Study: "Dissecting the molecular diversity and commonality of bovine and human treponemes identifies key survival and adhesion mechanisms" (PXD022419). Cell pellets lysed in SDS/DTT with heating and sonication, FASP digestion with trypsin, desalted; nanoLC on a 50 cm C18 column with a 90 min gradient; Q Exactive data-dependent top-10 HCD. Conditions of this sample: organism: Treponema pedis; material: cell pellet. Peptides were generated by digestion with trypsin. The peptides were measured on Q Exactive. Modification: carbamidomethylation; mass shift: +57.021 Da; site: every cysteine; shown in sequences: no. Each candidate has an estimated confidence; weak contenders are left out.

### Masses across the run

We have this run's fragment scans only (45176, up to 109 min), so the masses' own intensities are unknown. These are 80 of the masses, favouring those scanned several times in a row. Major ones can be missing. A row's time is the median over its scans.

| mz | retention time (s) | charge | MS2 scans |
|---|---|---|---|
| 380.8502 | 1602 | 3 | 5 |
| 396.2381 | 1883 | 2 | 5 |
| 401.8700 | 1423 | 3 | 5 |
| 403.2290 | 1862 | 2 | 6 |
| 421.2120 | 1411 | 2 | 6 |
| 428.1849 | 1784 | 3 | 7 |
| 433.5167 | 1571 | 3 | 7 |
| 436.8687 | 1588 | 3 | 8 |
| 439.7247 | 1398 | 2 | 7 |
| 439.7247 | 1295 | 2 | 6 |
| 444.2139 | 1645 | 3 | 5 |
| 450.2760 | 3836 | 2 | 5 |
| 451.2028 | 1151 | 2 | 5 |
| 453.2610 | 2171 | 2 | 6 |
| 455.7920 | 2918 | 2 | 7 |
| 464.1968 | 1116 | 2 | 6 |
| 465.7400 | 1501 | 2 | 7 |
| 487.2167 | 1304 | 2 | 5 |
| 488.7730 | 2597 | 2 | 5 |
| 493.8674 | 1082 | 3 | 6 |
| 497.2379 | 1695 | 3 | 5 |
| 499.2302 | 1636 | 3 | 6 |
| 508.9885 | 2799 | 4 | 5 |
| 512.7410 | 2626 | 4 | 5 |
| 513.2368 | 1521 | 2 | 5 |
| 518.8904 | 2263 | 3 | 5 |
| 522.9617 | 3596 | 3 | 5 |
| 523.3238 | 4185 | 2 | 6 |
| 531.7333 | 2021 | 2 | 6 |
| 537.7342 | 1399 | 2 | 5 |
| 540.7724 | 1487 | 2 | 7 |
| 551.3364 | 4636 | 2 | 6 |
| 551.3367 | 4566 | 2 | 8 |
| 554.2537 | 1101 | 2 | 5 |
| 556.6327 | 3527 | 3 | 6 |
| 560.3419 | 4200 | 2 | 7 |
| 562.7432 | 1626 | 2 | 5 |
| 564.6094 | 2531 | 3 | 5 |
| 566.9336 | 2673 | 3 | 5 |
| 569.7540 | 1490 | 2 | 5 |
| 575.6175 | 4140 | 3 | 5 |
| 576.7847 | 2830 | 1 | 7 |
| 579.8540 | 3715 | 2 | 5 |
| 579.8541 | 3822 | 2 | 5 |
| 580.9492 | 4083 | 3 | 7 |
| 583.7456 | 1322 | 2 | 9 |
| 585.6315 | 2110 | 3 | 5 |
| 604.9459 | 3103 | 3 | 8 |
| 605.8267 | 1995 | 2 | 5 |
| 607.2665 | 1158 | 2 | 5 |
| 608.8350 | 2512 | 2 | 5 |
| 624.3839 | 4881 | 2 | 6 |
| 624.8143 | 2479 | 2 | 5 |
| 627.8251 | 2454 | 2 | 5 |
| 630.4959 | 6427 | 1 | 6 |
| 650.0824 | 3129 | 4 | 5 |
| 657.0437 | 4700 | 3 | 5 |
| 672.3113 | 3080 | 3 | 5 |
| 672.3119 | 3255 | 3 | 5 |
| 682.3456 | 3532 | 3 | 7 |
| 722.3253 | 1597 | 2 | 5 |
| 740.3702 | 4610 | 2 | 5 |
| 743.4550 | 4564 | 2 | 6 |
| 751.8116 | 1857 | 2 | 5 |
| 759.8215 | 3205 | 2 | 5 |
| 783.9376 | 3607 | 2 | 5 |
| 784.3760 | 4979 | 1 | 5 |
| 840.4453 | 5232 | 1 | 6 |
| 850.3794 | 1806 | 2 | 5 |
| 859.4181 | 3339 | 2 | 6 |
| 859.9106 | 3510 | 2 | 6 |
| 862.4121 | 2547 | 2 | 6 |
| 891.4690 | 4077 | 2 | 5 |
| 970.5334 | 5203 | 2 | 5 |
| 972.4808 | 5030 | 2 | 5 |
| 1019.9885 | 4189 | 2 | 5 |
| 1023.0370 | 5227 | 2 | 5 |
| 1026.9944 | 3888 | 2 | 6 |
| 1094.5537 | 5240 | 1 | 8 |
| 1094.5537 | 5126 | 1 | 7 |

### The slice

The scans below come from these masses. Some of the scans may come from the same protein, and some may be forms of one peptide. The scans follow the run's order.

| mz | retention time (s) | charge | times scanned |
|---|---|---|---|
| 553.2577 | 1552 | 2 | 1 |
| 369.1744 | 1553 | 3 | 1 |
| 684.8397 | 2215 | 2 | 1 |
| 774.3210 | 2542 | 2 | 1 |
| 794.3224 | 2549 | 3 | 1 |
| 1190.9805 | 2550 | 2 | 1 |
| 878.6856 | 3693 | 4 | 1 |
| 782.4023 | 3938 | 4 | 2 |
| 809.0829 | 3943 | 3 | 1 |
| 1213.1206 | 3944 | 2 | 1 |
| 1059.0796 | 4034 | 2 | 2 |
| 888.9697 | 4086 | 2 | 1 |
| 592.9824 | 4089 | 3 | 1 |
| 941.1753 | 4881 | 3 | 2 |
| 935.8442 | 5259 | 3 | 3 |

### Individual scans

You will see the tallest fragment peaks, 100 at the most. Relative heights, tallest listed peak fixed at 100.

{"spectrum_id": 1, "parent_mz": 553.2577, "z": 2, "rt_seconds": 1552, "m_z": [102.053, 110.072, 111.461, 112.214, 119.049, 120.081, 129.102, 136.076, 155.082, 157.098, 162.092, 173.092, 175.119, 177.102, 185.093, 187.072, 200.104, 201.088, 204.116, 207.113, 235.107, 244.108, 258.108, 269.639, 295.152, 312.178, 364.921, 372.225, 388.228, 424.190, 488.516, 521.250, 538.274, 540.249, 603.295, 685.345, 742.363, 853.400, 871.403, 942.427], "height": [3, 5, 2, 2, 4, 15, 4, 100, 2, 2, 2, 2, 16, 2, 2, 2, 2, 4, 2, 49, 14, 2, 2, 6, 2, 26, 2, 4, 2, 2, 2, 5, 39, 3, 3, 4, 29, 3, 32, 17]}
Peptide: YAEGFPEHR
Match confidence: 0.99
Could also be: n/a
Fragment matches:
imm(Y): 136.08
a(2): 207.11
y(4): 538.27
y(7): 871.40
y(6): 742.36
y(2): 312.18
y(8): 942.43
y(1): 175.12
imm(F): 120.08
b(2): 235.11
y(4)(2+): 269.64
imm(H): 110.07
y(4)-NH3: 521.25
internal AE: 201.09
y(5): 685.35
y(7)-H2O: 853.40
imm(E): 102.05
internal AE-CO: 173.09
internal EG: 187.07
y(3)-NH3: 424.19
y(2)-NH3: 295.15
internal AEG: 258.11

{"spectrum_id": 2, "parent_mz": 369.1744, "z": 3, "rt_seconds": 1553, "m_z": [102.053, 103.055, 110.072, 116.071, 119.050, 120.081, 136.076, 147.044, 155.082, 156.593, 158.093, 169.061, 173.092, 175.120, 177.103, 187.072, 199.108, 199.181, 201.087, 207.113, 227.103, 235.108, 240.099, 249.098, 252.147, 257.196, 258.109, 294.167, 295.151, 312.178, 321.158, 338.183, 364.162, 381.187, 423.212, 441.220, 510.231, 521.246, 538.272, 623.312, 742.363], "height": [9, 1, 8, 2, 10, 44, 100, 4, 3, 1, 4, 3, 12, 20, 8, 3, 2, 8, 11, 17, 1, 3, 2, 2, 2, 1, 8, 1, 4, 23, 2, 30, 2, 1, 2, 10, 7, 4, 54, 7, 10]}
Same neutral mass as scan 1, at another charge and at about the same time. Recurring here: scan 1's b(2), y(1), y(2), y(4) and y(6).
Peptide: YAEGFPEHR
Match confidence: 0.99
Could also be: n/a
Fragment matches:
imm(Y): 136.08
y(4): 538.27
imm(F): 120.08
y(2): 312.18
y(1): 175.12
a(2): 207.11
internal AE-CO: 173.09
internal AE: 201.09
y(6): 742.36
y(3): 441.22
imm(H): 110.07
internal AEG: 258.11
y(2)-NH3: 295.15
y(4)-NH3: 521.25
y(1)-NH3: 158.09
internal EG: 187.07
b(2): 235.11
internal EG-H2O: 169.06
y(3)-H2O: 423.21
internal PEH: 364.16
internal PE-CO: 199.11
internal AEG-H2O: 240.10
internal PE: 227.10
y(2)(2+): 156.59
y(2)-H2O: 294.17

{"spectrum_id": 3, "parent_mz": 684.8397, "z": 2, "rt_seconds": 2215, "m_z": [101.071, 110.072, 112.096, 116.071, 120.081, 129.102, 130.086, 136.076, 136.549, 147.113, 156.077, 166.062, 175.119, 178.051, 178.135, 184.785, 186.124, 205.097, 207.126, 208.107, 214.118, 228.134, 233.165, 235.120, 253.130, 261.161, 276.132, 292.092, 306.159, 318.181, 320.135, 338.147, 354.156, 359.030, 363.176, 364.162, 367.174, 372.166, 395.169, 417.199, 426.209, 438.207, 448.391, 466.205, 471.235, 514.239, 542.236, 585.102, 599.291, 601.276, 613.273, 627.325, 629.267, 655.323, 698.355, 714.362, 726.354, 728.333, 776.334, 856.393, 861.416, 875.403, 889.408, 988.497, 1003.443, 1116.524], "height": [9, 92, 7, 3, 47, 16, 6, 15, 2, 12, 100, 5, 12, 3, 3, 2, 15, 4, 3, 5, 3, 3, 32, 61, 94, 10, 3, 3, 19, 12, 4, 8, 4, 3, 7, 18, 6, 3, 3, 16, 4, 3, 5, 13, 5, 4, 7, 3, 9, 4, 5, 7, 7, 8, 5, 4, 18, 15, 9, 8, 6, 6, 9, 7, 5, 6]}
Peptide: IFGAEHAYVQPH
Match confidence: 0.99
Could also be: n/a
Fragment matches:
y(1): 156.08
y(2): 253.13
imm(H): 110.07
y(2)-H2O: 235.12
imm(F): 120.08
a(2): 233.17
b(7): 726.35
y(3)-NH3: 364.16
imm(Y): 136.08
b(3): 318.18
b(2): 261.16
imm(Q): 101.07
b(8): 889.41
b(6): 655.32
internal AEH: 338.15
y(3)-H2O: 363.18
a(6): 627.33
b(9): 988.50
internal HAYV: 471.24
y(6): 714.36
internal FG: 205.10
y(7)(2+): 426.21
internal AEH-H2O: 320.14
internal HAY: 372.17
internal GAEH: 395.17
internal VQ: 228.13
internal FGA: 276.13

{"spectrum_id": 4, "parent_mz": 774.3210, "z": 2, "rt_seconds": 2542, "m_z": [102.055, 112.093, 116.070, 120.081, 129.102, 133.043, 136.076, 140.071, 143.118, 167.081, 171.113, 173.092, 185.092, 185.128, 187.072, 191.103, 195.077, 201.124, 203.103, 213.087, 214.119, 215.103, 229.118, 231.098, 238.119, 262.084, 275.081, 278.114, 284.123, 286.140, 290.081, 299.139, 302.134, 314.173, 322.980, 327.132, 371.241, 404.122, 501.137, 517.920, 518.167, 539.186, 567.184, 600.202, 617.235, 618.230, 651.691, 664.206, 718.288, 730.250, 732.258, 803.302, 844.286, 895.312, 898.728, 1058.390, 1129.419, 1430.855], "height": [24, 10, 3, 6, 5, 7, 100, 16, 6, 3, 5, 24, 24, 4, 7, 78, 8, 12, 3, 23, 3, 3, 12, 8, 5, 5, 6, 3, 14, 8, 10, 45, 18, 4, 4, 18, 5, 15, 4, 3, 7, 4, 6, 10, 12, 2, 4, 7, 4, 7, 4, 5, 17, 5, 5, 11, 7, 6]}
Peptide: YYGGCENVDAVETA
Match confidence: 0.90
Could also be: n/a
Fragment matches:
imm(Y): 136.08
y(2): 191.10
a(2): 299.14
imm(E): 102.06
y(2)-H2O: 173.09
internal ET-H2O: 213.09
y(3)-H2O: 302.13
b(2): 327.13
b(7): 844.29
internal CEN: 404.12
internal VE-CO: 201.12
internal VE: 229.12
b(9): 1058.39
internal CE: 290.08
internal VDA: 286.14
internal ET: 231.10
imm(C(cam)): 133.04
b(6): 730.25
b(10): 1129.42
internal DA: 187.07
internal GGC: 275.08
internal AV-CO: 143.12
internal AV: 171.11
internal CE-CO: 262.08
internal NV: 214.12
internal ET-CO: 203.10
internal YGG: 278.11
internal VD: 215.10

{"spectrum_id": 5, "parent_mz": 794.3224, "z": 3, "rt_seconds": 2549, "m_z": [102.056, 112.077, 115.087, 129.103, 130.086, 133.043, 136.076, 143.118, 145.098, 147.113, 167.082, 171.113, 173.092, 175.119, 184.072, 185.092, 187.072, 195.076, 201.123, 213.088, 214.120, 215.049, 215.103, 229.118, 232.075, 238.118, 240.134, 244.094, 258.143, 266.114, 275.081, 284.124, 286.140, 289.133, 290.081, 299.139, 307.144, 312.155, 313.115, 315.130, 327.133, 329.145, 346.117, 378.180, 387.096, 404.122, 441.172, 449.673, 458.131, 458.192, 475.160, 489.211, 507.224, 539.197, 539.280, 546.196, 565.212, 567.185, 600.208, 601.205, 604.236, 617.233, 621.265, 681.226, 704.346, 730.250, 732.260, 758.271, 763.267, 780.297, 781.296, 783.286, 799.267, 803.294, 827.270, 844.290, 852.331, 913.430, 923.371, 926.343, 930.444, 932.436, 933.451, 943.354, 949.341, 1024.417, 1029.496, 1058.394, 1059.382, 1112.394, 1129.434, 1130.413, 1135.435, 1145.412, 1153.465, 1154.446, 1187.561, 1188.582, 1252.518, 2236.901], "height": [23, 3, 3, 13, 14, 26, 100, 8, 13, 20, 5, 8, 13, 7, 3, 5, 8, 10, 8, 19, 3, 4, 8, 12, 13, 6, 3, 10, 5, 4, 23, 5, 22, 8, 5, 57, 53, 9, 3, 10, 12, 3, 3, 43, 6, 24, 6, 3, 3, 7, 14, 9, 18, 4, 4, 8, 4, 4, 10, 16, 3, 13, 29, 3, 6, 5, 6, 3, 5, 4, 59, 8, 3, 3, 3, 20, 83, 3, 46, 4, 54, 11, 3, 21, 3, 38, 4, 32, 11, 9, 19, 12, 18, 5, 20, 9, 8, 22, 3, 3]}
Relative to scan 4, the neutral mass is about 833.32 Da heavier. Recurring here: scan 4's b(2), b(6), b(7), b(9) and b(10). Shifted by that mass: that scan's y(2) to 1024.42 (y(9) here).
Peptide: YYGGCENVDAVETAACNEACK
Match confidence: 0.99
Could also be: n/a
Fragment matches:
imm(Y): 136.08
y(7): 852.33
y(6): 781.30
a(2): 299.14
y(2): 307.14
y(8): 923.37
y(3): 378.18
y(9): 1024.42
b(9): 1058.39
y(5): 621.27
imm(C(cam)): 133.04
internal CEN: 404.12
imm(E): 102.06
internal CN: 275.08
internal VDA: 286.14
b(8): 943.35
b(7): 844.29
y(1): 147.11
y(10): 1153.47
b(10): 1129.43
y(4): 507.22
b(5): 601.21
y(1)-NH3: 130.09
internal ACNE: 475.16
internal AC: 232.08
y(1)-H2O: 129.10
internal TA-CO: 145.10
internal TA: 173.09
internal VE: 229.12
b(2): 327.13
internal NEA: 315.13
internal EN: 244.09
b(10)-NH3: 1112.39
y(4)-H2O: 489.21
internal VD: 215.10
internal AV-CO: 143.12
internal AV: 171.11
internal DA: 187.07
y(2)-H2O: 289.13
internal VE-CO: 201.12
b(4): 441.17
internal CE: 290.08
b(6): 730.25
b(8)-NH3: 926.34
internal NVD: 329.15
y(11): 1252.52
internal NV: 214.12
internal ACN: 346.12
b(7)-NH3: 827.27
y(5)-NH3: 604.24

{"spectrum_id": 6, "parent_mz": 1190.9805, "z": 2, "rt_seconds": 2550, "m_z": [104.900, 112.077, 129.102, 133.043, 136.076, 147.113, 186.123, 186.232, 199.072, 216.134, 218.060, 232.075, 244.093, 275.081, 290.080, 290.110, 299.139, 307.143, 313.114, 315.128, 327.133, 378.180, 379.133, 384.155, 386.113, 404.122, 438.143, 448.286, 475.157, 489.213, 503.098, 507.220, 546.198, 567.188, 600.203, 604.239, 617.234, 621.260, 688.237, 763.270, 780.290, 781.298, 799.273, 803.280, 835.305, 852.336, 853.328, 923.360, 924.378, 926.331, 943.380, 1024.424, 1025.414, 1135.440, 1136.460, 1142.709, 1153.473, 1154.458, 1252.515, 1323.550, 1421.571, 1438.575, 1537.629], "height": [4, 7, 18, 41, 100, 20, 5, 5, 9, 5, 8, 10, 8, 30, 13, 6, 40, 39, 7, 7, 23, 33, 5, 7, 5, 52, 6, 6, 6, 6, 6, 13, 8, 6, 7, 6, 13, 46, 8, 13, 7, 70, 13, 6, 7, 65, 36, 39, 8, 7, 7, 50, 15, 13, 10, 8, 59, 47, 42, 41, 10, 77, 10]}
Same neutral mass as scan 5, in a different charge state and at about the same time. Recurring here: scan 5's y(4), y(5), y(6), y(7), y(8), y(9), y(10) and y(11).
Peptide: YYGGCENVDAVETAACNEACK
Match confidence: 0.99
Could also be: n/a
Fragment matches:
imm(Y): 136.08
y(13): 1438.58
y(6): 781.30
y(7): 852.34
y(10): 1153.47
internal CEN: 404.12
y(9): 1024.42
y(5): 621.26
y(11): 1252.52
imm(C(cam)): 133.04
y(12): 1323.55
a(2): 299.14
y(8): 923.36
y(2): 307.14
y(3): 378.18
internal CN: 275.08
b(2): 327.13
y(1): 147.11
y(1)-H2O: 129.10
y(4): 507.22
y(10)-H2O: 1135.44
internal CE: 290.08
y(13)-NH3: 1421.57
internal AC: 232.08
internal EN: 244.09
internal GC: 218.06
b(3): 384.16
y(7)-NH3: 835.31
b(8): 943.38
b(8)-NH3: 926.33
internal NEA: 315.13
y(5)-NH3: 604.24
internal YGGC: 438.14
internal ACNE: 475.16
y(4)-H2O: 489.21
internal CEN-H2O: 386.11

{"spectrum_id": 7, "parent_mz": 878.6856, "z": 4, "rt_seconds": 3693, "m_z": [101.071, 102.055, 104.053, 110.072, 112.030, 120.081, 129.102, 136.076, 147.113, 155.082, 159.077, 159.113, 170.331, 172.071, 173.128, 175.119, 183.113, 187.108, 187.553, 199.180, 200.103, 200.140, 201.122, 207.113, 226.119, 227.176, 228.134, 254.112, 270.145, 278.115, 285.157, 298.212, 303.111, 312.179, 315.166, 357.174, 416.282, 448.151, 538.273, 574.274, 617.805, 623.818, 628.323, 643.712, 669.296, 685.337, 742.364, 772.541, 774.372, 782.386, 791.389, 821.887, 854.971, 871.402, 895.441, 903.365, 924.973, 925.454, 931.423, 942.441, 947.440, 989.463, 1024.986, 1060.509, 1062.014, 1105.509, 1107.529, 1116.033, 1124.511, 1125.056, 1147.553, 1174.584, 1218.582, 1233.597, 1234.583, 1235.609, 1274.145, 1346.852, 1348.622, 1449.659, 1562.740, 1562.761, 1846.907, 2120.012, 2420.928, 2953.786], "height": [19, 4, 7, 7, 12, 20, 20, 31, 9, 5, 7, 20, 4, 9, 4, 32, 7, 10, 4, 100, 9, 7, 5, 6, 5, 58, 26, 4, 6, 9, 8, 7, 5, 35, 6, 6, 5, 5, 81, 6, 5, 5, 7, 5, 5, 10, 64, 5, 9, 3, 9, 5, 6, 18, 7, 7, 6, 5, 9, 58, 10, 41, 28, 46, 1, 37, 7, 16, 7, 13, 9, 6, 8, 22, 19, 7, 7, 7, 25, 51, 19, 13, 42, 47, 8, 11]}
Compared with scan 2, this peptide measures about 2406.21 Da heavier. The peaks in common include that scan's y(1), y(2), y(4) and y(6).
Peptide: LIASENYSSLSVQAAMGNLLTDKYAEGFPEHR
Match confidence: 0.99
Could also be: n/a
Fragment matches:
a(2): 199.18
y(4): 538.27
y(6): 742.36
b(2): 227.18
y(8): 942.44
y(12): 1449.66
y(19): 2120.01
y(19)(2+): 1060.51
y(16): 1846.91
y(17)(2+): 989.46
y(9): 1105.51
y(2): 312.18
y(1): 175.12
imm(Y): 136.08
y(18)(2+): 1024.99
internal VQ: 228.13
y(11): 1348.62
y(10): 1233.60
internal SV-CO: 159.11
imm(F): 120.08
imm(Q): 101.07
y(7): 871.40
y(20)-NH3(2+): 1116.03
y(13): 1562.76
b(9)-H2O: 947.44
y(5): 685.34
internal SV: 187.11
b(7)-NH3: 774.37
internal NY: 278.12
b(7): 791.39
internal GN: 172.07
b(11)-H2O: 1147.55
internal QA: 200.10
internal GNL: 285.16
y(23)(2+): 1274.15
internal VQ-CO: 200.14
internal SL-H2O: 183.11
b(3): 298.21
y(15)(2+): 895.44
imm(H): 110.07
b(6): 628.32
internal AS: 159.08
imm(M): 104.05
internal SVQ: 315.17
internal MGN: 303.11
internal SL: 201.12
internal SL-CO: 173.13
imm(E): 102.06

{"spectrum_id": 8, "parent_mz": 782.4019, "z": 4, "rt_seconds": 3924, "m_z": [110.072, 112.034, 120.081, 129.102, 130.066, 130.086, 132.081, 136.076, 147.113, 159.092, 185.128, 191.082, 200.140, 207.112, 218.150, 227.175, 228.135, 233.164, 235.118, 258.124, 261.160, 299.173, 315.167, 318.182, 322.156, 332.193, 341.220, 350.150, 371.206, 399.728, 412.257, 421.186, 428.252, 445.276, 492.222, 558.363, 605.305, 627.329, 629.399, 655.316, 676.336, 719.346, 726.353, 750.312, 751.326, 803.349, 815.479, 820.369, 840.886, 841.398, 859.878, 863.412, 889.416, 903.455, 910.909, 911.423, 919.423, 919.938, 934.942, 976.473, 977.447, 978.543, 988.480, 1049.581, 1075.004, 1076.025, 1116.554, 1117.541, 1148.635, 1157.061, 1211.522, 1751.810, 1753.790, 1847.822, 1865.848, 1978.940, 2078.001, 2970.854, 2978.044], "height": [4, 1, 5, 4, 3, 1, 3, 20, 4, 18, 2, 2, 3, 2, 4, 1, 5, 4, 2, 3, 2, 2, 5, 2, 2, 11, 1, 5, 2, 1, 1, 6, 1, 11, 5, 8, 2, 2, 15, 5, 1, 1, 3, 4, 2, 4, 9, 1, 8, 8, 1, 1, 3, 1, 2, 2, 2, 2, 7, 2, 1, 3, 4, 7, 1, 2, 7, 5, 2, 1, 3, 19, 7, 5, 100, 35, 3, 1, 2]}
Compared with scan 3, the neutral mass is about 1757.91 Da heavier. Recurring here: scan 3's b(2), b(3), b(6), b(7), b(8) and b(9).
Peptide: IFGAEHAYVQPHSGADANIVAYWAILNAK
Match confidence: 0.99
Could also be: n/a
Fragment matches:
b(18): 1865.85
b(19): 1978.94
imm(Y): 136.08
b(17): 1751.81
imm(W): 159.09
y(6): 629.40
y(3): 332.19
y(4): 445.28
y(7): 815.48
y(5): 558.36
b(16)(2+): 840.89
y(9): 1049.58
b(10): 1116.55
internal AYW: 421.19
imm(F): 120.08
internal AYWA: 492.22
b(6): 655.32
b(18)-H2O: 1847.82
internal VQ: 228.14
y(3)-NH3: 315.17
internal YW: 350.15
y(1): 147.11
y(1)-H2O: 129.10
b(9): 988.48
imm(H): 110.07
y(2): 218.15
a(2): 233.16
internal WA: 258.12
b(8): 889.42
y(8): 978.54
y(2)-H2O: 200.14
b(7): 726.35
b(20): 2078.00
internal YW-CO: 322.16
internal AI: 185.13
internal PH: 235.12
b(2): 261.16
internal ANI: 299.17
a(6): 627.33
y(10): 1148.64
b(3): 318.18
b(4)-H2O: 371.21
y(7)-NH3(2+): 399.73
internal ILN: 341.22
internal AILN: 412.26
y(4)-NH3: 428.25
internal IL: 227.18
b(13)(2+): 719.35
y(1)-NH3: 130.09

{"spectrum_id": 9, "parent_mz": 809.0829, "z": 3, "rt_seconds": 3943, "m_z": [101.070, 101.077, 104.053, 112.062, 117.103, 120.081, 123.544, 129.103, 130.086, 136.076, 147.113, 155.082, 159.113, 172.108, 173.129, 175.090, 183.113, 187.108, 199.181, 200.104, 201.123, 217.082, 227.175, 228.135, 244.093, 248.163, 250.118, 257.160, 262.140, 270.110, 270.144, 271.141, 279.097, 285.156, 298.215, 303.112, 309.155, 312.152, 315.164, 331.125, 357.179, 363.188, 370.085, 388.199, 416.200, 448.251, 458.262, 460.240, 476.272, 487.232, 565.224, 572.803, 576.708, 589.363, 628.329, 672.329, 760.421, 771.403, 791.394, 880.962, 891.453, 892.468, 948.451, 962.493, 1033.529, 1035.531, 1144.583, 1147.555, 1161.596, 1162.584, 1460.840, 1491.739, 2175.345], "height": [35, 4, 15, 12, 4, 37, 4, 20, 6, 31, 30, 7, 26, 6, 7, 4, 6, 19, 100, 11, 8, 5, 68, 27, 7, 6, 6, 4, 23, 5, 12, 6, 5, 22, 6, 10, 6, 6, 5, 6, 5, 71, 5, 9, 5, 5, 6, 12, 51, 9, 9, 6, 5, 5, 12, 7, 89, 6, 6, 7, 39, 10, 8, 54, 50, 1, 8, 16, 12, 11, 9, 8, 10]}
Against scan 7, the neutral mass is about 1086.49 Da lighter. Shared peaks include scan 7's b(2), b(3), b(6) and b(7). Moved by the same mass: scan 7's y(10) to 147.11 (y(1) here), y(11) to 262.14 (y(2) here), y(13) to 476.27 (y(4) here), y(16) to 760.42 (y(7) here), y(19) to 1033.53 (y(10) here).
Peptide: LIASENYSSLSVQAAMGNLLTDK
Match confidence: 0.99
Could also be: n/a
Fragment matches:
a(2): 199.18
y(7): 760.42
y(3): 363.19
b(2): 227.18
y(9): 962.49
y(4): 476.27
y(10): 1033.53
y(8): 891.45
imm(Q): 101.07
imm(Y): 136.08
y(1): 147.11
internal VQ: 228.14
internal SV-CO: 159.11
y(2): 262.14
internal GNL: 285.16
y(1)-H2O: 129.10
internal SV: 187.11
b(11)-H2O: 1147.56
imm(M): 104.05
b(6): 628.33
y(11): 1161.60
internal QA: 200.10
internal MGN: 303.11
internal SL: 201.12
internal SL-CO: 173.13
internal EN: 244.09
y(4)-H2O: 458.26
internal SL-H2O: 183.11
internal SEN: 331.13
y(1)-NH3: 130.09
b(7): 791.39
b(3): 298.22
internal QA-CO: 172.11
internal QAA: 271.14
internal SE: 217.08
internal SVQ: 315.16

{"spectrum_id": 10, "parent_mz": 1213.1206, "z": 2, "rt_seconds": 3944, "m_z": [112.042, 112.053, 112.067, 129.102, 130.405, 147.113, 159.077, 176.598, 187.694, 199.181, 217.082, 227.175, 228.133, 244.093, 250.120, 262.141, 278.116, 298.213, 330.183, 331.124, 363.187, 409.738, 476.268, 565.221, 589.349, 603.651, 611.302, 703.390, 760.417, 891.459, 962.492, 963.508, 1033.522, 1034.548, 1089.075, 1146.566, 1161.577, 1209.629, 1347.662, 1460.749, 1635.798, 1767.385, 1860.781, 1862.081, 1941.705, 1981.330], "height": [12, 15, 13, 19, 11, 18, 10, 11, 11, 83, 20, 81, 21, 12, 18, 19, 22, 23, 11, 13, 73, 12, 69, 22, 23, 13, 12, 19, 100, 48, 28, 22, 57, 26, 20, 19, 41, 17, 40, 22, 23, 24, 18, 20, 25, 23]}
Same neutral mass as scan 9, at another charge and at about the same time. Shared peaks include that scan's y(2), y(3), y(4), y(7), y(8), y(9), y(10) and y(11).
Peptide: LIASENYSSLSVQAAMGNLLTDK
Match confidence: 0.99
Could also be: n/a
Fragment matches:
y(7): 760.42
a(2): 199.18
b(2): 227.18
y(3): 363.19
y(4): 476.27
y(10): 1033.52
y(8): 891.46
y(11): 1161.58
y(9): 962.49
y(5): 589.35
b(3): 298.21
y(14): 1460.75
internal VQ: 228.13
internal SE: 217.08
y(1)-H2O: 129.10
y(2): 262.14
y(6): 703.39
y(1): 147.11
internal SEN: 331.12
b(6)-NH3: 611.30
internal EN: 244.09
internal AS: 159.08

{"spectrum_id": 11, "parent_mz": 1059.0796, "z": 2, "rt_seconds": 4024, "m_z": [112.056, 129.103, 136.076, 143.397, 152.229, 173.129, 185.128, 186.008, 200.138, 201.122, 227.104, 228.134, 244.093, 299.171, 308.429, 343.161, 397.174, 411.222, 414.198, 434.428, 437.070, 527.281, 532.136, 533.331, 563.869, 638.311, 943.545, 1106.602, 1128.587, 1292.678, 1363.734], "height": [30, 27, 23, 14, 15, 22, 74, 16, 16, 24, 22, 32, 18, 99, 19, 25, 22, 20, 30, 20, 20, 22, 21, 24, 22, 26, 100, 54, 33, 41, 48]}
Peptide: LANLDQVASVYPEIASSIVK
Match confidence: 0.90
Could also be: n/a
Fragment matches:
y(9): 943.55
b(3): 299.17
b(2): 185.13
y(10): 1106.60
y(13): 1363.73
internal NL: 228.13
internal ANLD: 414.20
y(1)-H2O: 129.10
b(6)-NH3: 638.31
internal NLD: 343.16
y(5): 533.33
internal SI: 201.12
imm(Y): 136.08
internal SI-CO: 173.13
internal PE: 227.10
b(5): 527.28
internal PEIA: 411.22
internal DQ: 244.09
internal NL-CO: 200.14

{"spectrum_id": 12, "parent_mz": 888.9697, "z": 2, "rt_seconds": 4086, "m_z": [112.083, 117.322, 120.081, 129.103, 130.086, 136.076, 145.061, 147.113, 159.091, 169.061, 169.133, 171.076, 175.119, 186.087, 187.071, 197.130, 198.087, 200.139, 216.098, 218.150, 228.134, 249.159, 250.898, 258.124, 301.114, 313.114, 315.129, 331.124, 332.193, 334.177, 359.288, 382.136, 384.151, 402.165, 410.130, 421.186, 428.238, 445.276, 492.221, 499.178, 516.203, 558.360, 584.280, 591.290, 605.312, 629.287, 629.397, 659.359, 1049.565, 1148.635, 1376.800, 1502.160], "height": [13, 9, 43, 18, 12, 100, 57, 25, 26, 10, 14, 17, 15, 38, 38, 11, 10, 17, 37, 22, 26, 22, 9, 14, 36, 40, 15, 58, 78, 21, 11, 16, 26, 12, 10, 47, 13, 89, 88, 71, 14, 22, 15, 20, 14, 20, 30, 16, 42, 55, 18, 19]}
Against scan 8, this peptide measures about 1349.65 Da lighter. Shared peaks include that scan's y(1), y(2), y(3), y(4), y(5), y(6), y(9) and y(10). Moved by the same mass: that scan's b(17) to 402.17 (b(5) here), b(18) to 516.20 (b(6) here), b(19) to 629.29 (b(7) here).
Peptide: SGADANIVAYWAILNAK
Match confidence: 0.99
Could also be: n/a
Fragment matches:
imm(Y): 136.08
y(4): 445.28
internal AYWA: 492.22
y(3): 332.19
b(6)-NH3: 499.18
b(4): 331.12
b(2): 145.06
y(10): 1148.64
internal AYW: 421.19
y(9): 1049.57
b(4)-H2O: 313.11
internal AD: 187.07
internal AN: 186.09
b(3): 216.10
internal DAN: 301.11
y(6): 629.40
internal NI: 228.13
imm(W): 159.09
b(5)-H2O: 384.15
y(1): 147.11
y(2): 218.15
y(5): 558.36
internal VAY: 334.18
b(7): 629.29
y(1)-H2O: 129.10
y(2)-H2O: 200.14
internal GADA: 315.13
internal WA: 258.12
b(6): 516.20
y(1)-NH3: 130.09
b(5): 402.17
b(3)-H2O: 198.09

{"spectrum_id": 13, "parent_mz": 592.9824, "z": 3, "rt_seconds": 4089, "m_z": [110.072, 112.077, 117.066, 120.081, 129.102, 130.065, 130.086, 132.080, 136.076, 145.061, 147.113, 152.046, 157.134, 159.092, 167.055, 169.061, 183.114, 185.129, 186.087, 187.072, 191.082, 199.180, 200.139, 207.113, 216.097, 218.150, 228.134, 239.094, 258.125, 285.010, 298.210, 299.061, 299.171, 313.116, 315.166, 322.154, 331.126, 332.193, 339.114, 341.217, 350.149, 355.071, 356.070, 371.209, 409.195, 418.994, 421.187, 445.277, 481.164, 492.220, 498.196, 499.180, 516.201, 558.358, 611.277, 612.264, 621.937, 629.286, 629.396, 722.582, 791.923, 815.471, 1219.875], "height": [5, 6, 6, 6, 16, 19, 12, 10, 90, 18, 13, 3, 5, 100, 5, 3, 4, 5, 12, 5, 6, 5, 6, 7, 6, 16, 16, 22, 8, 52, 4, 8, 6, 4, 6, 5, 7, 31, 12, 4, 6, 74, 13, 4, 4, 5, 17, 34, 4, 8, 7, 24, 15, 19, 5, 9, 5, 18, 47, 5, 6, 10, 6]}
Same neutral mass as scan 12, in a different charge state and at about the same time. Shared peaks include scan 12's b(6), b(7), y(1), y(2), y(3), y(4), y(5) and y(6).
Peptide: SGADANIVAYWAILNAK
Match confidence: 0.99
Could also be: n/a
Fragment matches:
imm(W): 159.09
imm(Y): 136.08
y(6): 629.40
y(4): 445.28
y(3): 332.19
b(6)-NH3: 499.18
y(5): 558.36
b(7): 629.29
b(2): 145.06
internal AYW: 421.19
internal NI: 228.13
y(2): 218.15
y(1)-H2O: 129.10
b(6): 516.20
y(1): 147.11
y(1)-NH3: 130.09
internal AN: 186.09
y(7): 815.47
b(7)-NH3: 612.26
internal AYWA: 492.22
internal WA: 258.13
b(4): 331.13
b(6)-H2O: 498.20
a(2): 117.07
y(3)-NH3: 315.17
internal ANI: 299.17
internal YW: 350.15
y(2)-H2O: 200.14
b(3): 216.10
internal AI: 185.13
internal AI-CO: 157.13
internal AD: 187.07
internal YW-CO: 322.15
b(7)-H2O: 611.28
internal AIL: 298.21
b(4)-H2O: 313.12
internal WAI: 371.21
internal ILN: 341.22

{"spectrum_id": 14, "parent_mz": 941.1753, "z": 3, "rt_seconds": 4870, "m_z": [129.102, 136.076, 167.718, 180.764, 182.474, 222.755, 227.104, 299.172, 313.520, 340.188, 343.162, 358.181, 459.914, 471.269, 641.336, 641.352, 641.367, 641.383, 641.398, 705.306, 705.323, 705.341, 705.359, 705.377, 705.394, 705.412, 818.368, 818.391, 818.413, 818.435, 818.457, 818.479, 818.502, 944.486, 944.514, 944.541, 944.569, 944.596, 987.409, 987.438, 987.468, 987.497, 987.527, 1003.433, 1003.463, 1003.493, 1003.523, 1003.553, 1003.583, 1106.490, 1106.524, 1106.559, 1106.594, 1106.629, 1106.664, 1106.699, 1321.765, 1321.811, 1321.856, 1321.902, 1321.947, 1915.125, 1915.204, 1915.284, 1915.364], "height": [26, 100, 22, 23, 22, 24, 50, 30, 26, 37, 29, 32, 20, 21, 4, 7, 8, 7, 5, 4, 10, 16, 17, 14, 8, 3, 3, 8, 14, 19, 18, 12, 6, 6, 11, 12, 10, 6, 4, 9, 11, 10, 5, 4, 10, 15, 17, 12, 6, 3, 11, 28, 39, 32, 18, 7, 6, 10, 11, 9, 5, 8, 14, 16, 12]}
Peptide: LPM[Oxidation]IAYLANLDQVASVYPEIASSIVK
Match confidence: 0.60
Could also be: n/a
Fragment matches:
imm(Y): 136.08
y(10): 1106.59
internal PEI: 340.19
b(3): 358.18
internal LAN: 299.17
internal NLD: 343.16
y(1)-H2O: 129.10
b(4): 471.27
b(7): 818.46
b(6): 705.36
b(9): 1003.52
b(6)-CH4SO: 641.37

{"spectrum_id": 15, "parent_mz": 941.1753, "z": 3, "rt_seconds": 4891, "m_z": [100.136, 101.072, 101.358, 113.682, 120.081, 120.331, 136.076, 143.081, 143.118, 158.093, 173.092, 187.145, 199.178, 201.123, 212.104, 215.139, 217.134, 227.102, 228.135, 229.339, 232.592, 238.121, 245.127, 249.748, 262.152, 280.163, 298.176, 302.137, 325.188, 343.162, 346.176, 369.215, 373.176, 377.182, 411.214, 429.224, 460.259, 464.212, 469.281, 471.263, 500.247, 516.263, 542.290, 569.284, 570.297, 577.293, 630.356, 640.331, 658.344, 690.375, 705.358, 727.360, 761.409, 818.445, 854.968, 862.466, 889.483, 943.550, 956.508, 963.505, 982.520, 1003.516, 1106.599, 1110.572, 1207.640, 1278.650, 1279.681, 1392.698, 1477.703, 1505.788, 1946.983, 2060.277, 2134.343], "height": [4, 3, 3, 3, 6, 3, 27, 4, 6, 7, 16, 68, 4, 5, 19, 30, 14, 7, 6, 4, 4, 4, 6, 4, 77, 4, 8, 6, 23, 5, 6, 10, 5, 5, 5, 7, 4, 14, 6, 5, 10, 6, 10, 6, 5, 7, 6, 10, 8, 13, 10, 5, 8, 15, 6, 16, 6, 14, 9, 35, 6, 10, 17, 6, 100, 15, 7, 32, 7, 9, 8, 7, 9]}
Relative to scan 11, this peptide measures about 704.36 Da heavier. The peaks in common include that scan's y(9) and y(10). Shifted by that mass: scan 11's b(2) to 889.48 (b(8) here), b(3) to 1003.52 (b(9) here).
Peptide: LPM[Oxidation]IAYLANLDQVASVYPEIASSIVK
Match confidence: 0.90
Could also be: n/a
Fragment matches:
y(4)-NH3(2+): 215.14
imm(Y): 136.08
y(10): 1106.60
b(7): 818.45
y(9): 943.55
b(9): 1003.52
b(6): 705.36
b(5): 542.29
b(8): 889.48
b(4): 471.26
imm(Q): 101.07
Likely also present: TITAEAAPNLYGLLNAPFTTALLSDSR (3+), giving y(2) 262.15, b(5) 516.26, y(5) 577.29, y(6) 690.38, y(7) 761.41, y(9) 963.51, b(10) 982.52, y(10) 1110.57, y(13) 1392.70, y(14) 1505.79

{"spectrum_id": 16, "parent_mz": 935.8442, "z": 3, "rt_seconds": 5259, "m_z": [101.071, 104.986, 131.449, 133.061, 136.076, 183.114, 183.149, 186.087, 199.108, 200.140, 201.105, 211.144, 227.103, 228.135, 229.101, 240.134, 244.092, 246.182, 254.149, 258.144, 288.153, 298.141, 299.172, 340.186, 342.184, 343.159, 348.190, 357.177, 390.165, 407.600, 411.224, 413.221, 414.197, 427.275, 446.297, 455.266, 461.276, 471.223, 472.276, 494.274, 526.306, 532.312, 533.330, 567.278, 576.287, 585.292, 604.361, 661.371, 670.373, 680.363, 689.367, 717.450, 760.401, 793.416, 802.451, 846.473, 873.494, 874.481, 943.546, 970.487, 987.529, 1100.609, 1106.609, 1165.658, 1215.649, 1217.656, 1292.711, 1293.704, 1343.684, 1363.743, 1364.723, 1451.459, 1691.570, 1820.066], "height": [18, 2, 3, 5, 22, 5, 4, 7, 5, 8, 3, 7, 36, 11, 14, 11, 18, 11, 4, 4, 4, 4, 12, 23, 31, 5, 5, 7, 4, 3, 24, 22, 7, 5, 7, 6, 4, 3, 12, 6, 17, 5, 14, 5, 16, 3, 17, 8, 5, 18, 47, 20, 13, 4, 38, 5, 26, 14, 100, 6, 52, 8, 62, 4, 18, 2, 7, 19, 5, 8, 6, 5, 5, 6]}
Compared with scan 15, this peptide measures about 15.99 Da lighter. Recurring here: that scan's y(9) and y(10). Shifted by that mass: that scan's b(4) to 455.27, b(5) to 526.31, b(6) to 689.37, b(7) to 802.45, b(8) to 873.49.
Peptide: LPMIAYLANLDQVASVYPEIASSIVK
Match confidence: 0.98
Could also be: n/a
Fragment matches:
y(9): 943.55
y(10): 1106.61
b(9): 987.53
b(6): 689.37
b(7): 802.45
internal PE: 227.10
b(3): 342.18
b(8): 873.49
internal PEIA: 411.22
internal PEI: 340.19
imm(Y): 136.08
internal PMIA: 413.22
y(7): 717.45
internal DQ: 244.09
b(11): 1215.65
imm(Q): 101.07
y(6): 604.36
b(5): 526.31
internal PMIAY: 576.29
y(5): 533.33
internal PM: 229.10
internal LAN: 299.17
y(9)(2+): 472.28
y(2): 246.18
internal NL: 228.14
internal VAS-H2O: 240.13
internal NL-CO: 200.14
y(13): 1363.74
a(6): 661.37
b(10): 1100.61
internal ANLD: 414.20
b(2): 211.14
y(4): 446.30
internal LDQ: 357.18
y(12): 1292.71
internal AN: 186.09
b(4): 455.27
internal PE-CO: 199.11
internal IAY: 348.19
a(4): 427.28
internal NLD: 343.16
internal YPE: 390.17
a(2): 183.15
internal VAS: 258.14
internal SSI: 288.15
internal IAYL: 461.28
internal PEIASS: 585.29
internal NLDQ: 471.22
internal PM-CO: 201.11

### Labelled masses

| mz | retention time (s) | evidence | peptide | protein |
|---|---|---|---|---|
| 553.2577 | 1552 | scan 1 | YAEGFPEHR | glyA |
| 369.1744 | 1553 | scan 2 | YAEGFPEHR | glyA |
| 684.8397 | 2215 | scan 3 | IFGAEHAYVQPH | glyA |
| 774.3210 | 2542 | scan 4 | YYGGCENVDAVETA | glyA |
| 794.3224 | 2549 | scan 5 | YYGGCENVDAVETAACNEACK | glyA |
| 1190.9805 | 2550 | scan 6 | YYGGCENVDAVETAACNEACK | glyA |
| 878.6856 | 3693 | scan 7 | LIASENYSSLSVQAAMGNLLTDKYAEGFPEHR | glyA |
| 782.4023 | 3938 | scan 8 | IFGAEHAYVQPHSGADANIVAYWAILNAK | glyA |
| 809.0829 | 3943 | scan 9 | LIASENYSSLSVQAAMGNLLTDK | glyA |
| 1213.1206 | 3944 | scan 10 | LIASENYSSLSVQAAMGNLLTDK | glyA |
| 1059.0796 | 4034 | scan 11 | LANLDQVASVYPEIASSIVK | glyA |
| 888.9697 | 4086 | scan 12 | SGADANIVAYWAILNAK | glyA |
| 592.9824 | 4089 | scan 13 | SGADANIVAYWAILNAK | glyA |
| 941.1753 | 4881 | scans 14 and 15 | LPM[Oxidation]IAYLANLDQVASVYPEIASSIVK | glyA |
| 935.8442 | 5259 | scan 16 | LPMIAYLANLDQVASVYPEIASSIVK | glyA |

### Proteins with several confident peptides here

- Scans 1, 2, 3, 4, 5, 6, 7, 8, 9, 10, 11, 12, 13, 15 and 16: 10 peptides of Serine hydroxymethyltransferase (glyA, S6A353, Treponema pedis). These scans cover residues 18-43 and 54-135 of its 506 residues. Scan 14 may belong here too.